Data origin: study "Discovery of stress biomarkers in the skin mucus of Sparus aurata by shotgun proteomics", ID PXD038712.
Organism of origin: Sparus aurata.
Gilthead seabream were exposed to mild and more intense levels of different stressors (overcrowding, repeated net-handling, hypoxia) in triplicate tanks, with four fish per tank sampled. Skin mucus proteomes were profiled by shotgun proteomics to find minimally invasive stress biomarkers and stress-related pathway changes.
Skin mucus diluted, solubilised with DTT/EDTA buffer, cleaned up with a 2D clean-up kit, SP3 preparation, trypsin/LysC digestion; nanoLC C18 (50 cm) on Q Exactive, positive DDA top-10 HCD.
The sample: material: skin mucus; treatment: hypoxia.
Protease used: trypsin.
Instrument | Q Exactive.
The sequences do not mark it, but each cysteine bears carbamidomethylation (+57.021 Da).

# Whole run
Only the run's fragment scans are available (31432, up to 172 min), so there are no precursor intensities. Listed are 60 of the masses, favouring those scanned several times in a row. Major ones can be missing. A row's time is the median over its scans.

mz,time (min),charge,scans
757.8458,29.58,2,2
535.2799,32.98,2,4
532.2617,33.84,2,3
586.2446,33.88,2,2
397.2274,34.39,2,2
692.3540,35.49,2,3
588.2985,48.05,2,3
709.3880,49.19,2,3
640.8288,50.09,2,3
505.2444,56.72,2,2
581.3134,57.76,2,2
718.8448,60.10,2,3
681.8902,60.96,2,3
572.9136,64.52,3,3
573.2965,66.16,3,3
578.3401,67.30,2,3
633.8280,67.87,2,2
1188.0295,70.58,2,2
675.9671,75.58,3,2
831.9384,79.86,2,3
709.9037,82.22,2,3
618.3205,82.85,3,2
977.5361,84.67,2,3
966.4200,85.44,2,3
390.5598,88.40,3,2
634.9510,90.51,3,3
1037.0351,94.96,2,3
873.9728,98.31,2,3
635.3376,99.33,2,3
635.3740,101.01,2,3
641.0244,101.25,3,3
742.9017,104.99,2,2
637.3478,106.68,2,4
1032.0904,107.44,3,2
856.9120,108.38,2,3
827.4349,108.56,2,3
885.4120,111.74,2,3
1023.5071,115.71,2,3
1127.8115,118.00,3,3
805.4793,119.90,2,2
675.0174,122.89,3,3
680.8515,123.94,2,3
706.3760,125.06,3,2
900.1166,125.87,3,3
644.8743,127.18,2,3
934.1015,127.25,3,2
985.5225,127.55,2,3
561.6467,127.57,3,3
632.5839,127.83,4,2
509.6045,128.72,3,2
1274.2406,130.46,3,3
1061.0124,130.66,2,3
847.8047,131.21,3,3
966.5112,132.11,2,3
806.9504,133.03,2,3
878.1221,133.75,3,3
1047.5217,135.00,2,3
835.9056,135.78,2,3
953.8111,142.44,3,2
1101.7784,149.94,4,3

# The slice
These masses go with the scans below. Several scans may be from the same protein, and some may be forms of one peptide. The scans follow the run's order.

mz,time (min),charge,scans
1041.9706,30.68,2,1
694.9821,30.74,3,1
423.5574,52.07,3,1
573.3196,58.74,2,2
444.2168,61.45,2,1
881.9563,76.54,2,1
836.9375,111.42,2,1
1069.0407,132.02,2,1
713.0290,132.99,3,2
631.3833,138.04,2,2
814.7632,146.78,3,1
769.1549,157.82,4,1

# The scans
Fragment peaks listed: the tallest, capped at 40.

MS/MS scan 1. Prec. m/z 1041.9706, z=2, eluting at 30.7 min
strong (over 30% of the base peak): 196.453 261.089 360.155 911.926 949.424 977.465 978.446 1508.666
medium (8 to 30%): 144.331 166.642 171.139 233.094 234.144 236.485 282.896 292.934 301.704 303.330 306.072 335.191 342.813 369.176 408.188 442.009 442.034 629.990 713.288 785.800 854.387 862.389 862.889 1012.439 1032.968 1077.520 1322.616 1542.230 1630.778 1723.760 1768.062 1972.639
Interpreted peaks: y2 +SK at 234.144; y3 +T at 335.191; y9 at 949.424; y10 +K at 1077.520; y13 +SSA at 1322.616; y15 +GE at 1508.666; y17 +SQ at 1723.760; y17++ at 862.389; y18++ +V at 911.926; b2 +ME at 261.089; b3 +V at 360.155; a2 at 233.094; prec-H2O++ at 1032.968; int PAAE at 369.176; y17++ isotope at 862.889
Candidate: MEVSQGESSAKPAAEDMTSK
Match confidence: probable
Also possible: none

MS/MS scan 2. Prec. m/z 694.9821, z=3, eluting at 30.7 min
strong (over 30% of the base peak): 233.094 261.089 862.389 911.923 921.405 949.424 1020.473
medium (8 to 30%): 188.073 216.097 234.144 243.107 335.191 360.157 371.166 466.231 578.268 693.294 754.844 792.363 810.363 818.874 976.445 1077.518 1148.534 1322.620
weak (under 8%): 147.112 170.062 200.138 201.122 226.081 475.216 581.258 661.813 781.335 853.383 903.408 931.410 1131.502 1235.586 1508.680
Same neutral mass as scan 1, in a different charge state and at about the same time. Recurring here: that scan's y2, y3, y9, y10, y13, y15, y17++ and y18++.
Interpreted peaks: y1 +K at 147.112; y2 +S at 234.144; y3 +T at 335.191; y4 +M at 466.231; y5 +D at 581.258; y7 +AE at 781.335; y9 +PA at 949.424; y9++ at 475.216; y10 +K at 1077.518; y12 +SA at 1235.586; y13 +S at 1322.620; y13++ at 661.813; y15 +GE at 1508.680; y15++ at 754.844; y16++ +Q at 818.874; y17++ +S at 862.389; y18++ +V at 911.923; y19++ +E at 976.445; b2 +ME at 261.089; b3 +V at 360.157; y9-H2O at 931.410; y16-NH3++ at 810.363; y17-H2O++ at 853.383; y18-NH3++ at 903.408; a2 at 233.094; int AK at 200.138; int SQ at 216.097
Candidate: MEVSQGESSAKPAAEDMTSK
Match confidence: confident
Also possible: none
Likely also present: NQQVEVDCSVGR, 2+, precursor 695.82. Ions: b2 at 243.107; b3 at 371.166; y5 at 578.268; y6 at 693.294; y7 at 792.363; y8 at 921.405; y9 at 1020.473; y10 at 1148.534

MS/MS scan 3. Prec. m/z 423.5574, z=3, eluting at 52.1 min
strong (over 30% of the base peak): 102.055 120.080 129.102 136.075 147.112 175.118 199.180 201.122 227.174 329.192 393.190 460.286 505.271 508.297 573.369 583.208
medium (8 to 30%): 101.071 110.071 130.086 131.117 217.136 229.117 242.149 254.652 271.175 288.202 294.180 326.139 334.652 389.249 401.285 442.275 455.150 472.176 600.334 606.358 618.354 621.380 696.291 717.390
Interpreted peaks: y1 +R at 175.118; y2 +L at 288.202; y3 +T at 389.249; y4 +A at 460.286; y5 +I at 573.369; b4 at 455.150; b5 +Q at 583.208; b6 +I at 696.291; y2-NH3 at 271.175; y4-H2O at 442.275; immonium Q at 101.071; immonium H at 110.071
Candidate: SDHDQIIATLR
Match confidence: confident
Also possible: none

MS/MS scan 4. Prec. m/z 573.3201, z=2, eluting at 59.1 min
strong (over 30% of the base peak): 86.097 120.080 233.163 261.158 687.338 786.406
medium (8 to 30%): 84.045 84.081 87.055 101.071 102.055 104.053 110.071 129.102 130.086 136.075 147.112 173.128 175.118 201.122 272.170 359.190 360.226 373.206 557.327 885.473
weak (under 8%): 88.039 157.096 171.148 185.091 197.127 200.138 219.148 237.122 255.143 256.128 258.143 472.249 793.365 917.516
Interpreted peaks: y1 +R at 175.118; y2 +P at 272.170; y4 +AE at 472.249; y6 +SQ at 687.338; y7 +V at 786.406; y8 +V at 885.473; b2 +IF at 261.158; b3 +V at 360.226; y2-NH3 at 255.143; a2 at 233.163; immonium E-H2O at 84.045; immonium L/I at 86.097; immonium Q at 101.071; immonium E at 102.055; immonium F at 120.080
Candidate: IFVVSQAEPR
Match confidence: confident
Also possible: none

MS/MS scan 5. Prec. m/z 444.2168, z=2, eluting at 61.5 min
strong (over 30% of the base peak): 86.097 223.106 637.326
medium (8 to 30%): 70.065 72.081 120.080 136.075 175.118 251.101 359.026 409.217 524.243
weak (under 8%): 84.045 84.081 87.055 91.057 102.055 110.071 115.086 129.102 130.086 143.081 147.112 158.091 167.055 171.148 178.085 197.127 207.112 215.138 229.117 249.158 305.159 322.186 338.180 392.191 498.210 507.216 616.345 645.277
Interpreted peaks: y1 +R at 175.118; y2 +F at 322.186; y3 +S at 409.217; y4 +D at 524.243; y5 +I at 637.326; b2 +SY at 251.101; y1-NH3 at 158.091; y2-NH3 at 305.159; y3-NH3 at 392.191; y4-NH3 at 507.216; a2 at 223.106; int ID at 229.117; immonium L/I at 86.097; immonium F at 120.080; immonium Y at 136.075
Candidate: SYIDSFR
Match confidence: confident
Also possible: none

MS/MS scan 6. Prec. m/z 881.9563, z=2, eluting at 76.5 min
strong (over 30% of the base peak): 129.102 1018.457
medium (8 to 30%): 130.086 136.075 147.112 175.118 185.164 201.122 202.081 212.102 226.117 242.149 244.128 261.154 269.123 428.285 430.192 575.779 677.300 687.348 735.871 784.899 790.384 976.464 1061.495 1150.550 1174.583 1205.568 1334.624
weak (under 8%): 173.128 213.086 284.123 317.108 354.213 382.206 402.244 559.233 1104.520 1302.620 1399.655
Interpreted peaks: y1 +K at 147.112; y2 +N at 261.154; b9 at 1061.495; b10 +I at 1174.583; y1-H2O at 129.102; y1-NH3 at 130.086; y2-NH3 at 244.128
Candidate: GLRDNFQTEIQTVNK
Match confidence: probable
Also possible: none

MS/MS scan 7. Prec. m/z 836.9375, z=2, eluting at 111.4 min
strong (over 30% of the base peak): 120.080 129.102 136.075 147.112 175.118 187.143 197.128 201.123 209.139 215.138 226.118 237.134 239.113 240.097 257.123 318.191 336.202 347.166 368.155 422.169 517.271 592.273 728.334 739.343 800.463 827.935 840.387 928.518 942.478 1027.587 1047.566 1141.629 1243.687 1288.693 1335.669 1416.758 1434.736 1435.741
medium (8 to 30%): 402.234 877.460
Interpreted peaks: y1 +R at 175.118; y3 +GD at 347.166; y5 +AV at 517.271; y8 +ALV at 800.463; y9 +Q at 928.518; y10 +V at 1027.587; y11 +N at 1141.629; y12 +F at 1288.693; y13 +Q at 1416.758; b2 +QQ at 257.123; b2-H2O at 239.113; b2-NH3 at 240.097; b3-NH3 at 368.155; b6-NH3 at 728.334; prec-H2O++ at 827.935; immonium F at 120.080
Candidate: QQQFNVQALVAVGDR
Match confidence: probable
Also possible: none

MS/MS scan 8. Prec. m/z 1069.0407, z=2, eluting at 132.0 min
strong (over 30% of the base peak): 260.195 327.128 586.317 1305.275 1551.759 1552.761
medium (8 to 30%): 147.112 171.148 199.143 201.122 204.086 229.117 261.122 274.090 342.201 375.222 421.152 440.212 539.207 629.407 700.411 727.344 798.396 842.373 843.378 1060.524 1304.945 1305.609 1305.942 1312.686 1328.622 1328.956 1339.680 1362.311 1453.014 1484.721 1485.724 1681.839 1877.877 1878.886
Interpreted peaks: y1 +K at 147.112; y2 +L at 260.195; y3 +D at 375.222; y5 +PN at 586.317; y7 +PD at 798.396; b2 +YP at 261.122; b6 at 700.411; b11 at 1339.680; b13 +PD at 1551.759; b16 +PND at 1877.877; prec-NH3++ at 1060.524; int DPN at 327.128; int PNDL at 440.212; int PDPND at 539.207; b13 isotope at 1552.761; b16 isotope at 1878.886
Candidate: YPLAVRPFYTMPDPNDLK
Match confidence: probable
Also possible: none

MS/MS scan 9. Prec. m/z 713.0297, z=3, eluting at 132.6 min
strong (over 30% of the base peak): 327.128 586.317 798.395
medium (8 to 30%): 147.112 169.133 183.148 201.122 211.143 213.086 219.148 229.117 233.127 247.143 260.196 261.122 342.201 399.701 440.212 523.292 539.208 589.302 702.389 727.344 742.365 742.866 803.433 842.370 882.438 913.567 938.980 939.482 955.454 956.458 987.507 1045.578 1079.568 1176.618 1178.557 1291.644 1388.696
The same neutral mass as scan 8, in a different charge state. The peaks in common include that scan's b2, y1, y2, y5 and y7.
Interpreted peaks: y1 +K at 147.112; y2 +L at 260.196; y5 +PND at 586.317; y7 +PD at 798.395; y7++ at 399.701; y15++ at 882.438; y16++ +L at 938.980; y17++ +P at 987.507; b2 +YP at 261.122; a2 at 233.127; int PL-CO at 183.148; int DL-CO at 201.122; int PL at 211.143; int PD at 213.086; int DL at 229.117; int DPN at 327.128; int PNDL at 440.212; int PDPND at 539.208; y16++ isotope at 939.482
Candidate: YPLAVRPFYTMPDPNDLK
Match confidence: likely
Also possible: YPLAVRPFTYMPDPNDLK (unlikely)
The peaks leave doubt about the order of one residue pair.

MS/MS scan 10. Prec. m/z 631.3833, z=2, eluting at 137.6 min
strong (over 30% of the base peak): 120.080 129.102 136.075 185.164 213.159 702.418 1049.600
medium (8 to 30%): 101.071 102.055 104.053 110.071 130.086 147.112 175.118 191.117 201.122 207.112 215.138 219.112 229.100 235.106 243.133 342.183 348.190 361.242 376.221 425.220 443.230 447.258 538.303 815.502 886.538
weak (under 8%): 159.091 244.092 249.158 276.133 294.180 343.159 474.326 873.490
Interpreted peaks: y1 +K at 147.112; y3 +TI at 361.242; y4 +L at 474.326; y6 +PM at 702.418; y7 +L at 815.502; y8 +A at 886.538; y9 +Y at 1049.600; b2 +VI at 213.159; b3 +Y at 376.221; b4 +A at 447.258; y1-H2O at 129.102; y1-NH3 at 130.086; y5-H2O++ at 294.180; a2 at 185.164; int YA-CO at 207.112; int LT at 215.138; int PM at 229.100; int YA at 235.106; int LPM at 342.183; int IYA at 348.190; int PMLT at 443.230; immonium M at 104.053; immonium Y at 136.075
Candidate: VIYALPMLTIK
Match confidence: confident
Also possible: none

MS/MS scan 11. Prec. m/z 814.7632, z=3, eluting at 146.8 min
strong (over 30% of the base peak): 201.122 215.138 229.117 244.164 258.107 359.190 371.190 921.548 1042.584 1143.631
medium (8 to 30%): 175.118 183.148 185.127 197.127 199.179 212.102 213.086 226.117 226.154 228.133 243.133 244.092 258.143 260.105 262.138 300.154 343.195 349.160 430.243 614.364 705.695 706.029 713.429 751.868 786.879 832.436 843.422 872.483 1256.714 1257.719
Interpreted peaks: y2 +PK at 244.164; y3 +W at 430.243; y5 +AI at 614.364; y6 +V at 713.429; y17+++ at 705.695; b2 +DL at 229.117; y2-H2O at 226.154; a2 at 201.122; int PNH at 349.160; y17+++ isotope at 706.029
Candidate: DLVPNHLSYYLYNHVAIWPK
Match confidence: probable
Also possible: none

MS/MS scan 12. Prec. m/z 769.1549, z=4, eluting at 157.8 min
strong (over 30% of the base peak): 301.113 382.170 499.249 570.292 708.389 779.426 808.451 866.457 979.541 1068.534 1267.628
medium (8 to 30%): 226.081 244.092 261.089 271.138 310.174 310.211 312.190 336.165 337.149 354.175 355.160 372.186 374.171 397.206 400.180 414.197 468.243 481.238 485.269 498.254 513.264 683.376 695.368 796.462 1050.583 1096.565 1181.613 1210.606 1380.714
Interpreted peaks: y2 +YK at 310.174; y3 +S at 397.206; y4 +T at 498.254; y6 +PL at 708.389; y7 +A at 779.426; y8 +S at 866.457; y9 +L at 979.541; y10 +A at 1050.583; y11 +C at 1210.606; y12 +G at 1267.628; y13 +L at 1380.714; b2 +EN at 244.092; b3 +G at 301.113; b4 +V at 400.180; b5 +V at 499.249; b7 +PV at 695.368; b8 +I at 808.451; b10 +ME at 1068.534; b11 +I at 1181.613; b2-H2O at 226.081; b4-H2O at 382.170; b5-H2O at 481.238; a4 at 372.186; int ME at 261.089; int NGV at 271.138; int PVI at 310.211; int PLT at 312.190; int IME at 374.171; int LGQD at 414.197; int PVIME at 570.292; int PVIMEI at 683.376
Candidate: ENGVVPVIMEILGQDVLGCALSAPLTSYK
Match confidence: confident
Also possible: none

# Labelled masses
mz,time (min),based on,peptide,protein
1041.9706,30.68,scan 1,MEVSQGESSAKPAAEDMTSK,PRMT1
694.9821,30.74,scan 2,MEVSQGESSAKPAAEDMTSK,PRMT1
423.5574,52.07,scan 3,SDHDQIIATLR,krt1-c5 (or a close relative)
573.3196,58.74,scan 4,IFVVSQAEPR,DARS1
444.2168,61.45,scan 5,SYIDSFR,DARS1
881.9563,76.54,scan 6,GLRDNFQTEIQTVNK,DARS1
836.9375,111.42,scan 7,QQQFNVQALVAVGDR,DARS1
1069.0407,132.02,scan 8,YPLAVRPFYTMPDPNDLK,DARS1
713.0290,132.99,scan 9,YPLAVRPFYTMPDPNDLK (uncertain),"DARS1, if the peptide is right"
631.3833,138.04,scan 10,VIYALPMLTIK,LARS1
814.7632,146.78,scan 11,DLVPNHLSYYLYNHVAIWPK,LARS1
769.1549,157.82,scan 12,ENGVVPVIMEILGQDVLGCALSAPLTSYK,LARS1

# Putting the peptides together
- Scans 4, 5, 6, 7 and 8: 5 peptides of Aspartate--tRNA ligase, cytoplasmic (DARS1, A0A671XKG4). These scans cover residues 112-126, 172-181, 346-360, 424-441 and 484-490 of its 531 residues. Scan 9 may belong here too.
- Scans 10, 11 and 12: 3 peptides of Leucine--tRNA ligase, cytoplasmic (LARS1, A0A671UWT6). These scans cover residues 352-391 and 686-705 of its 1186 residues.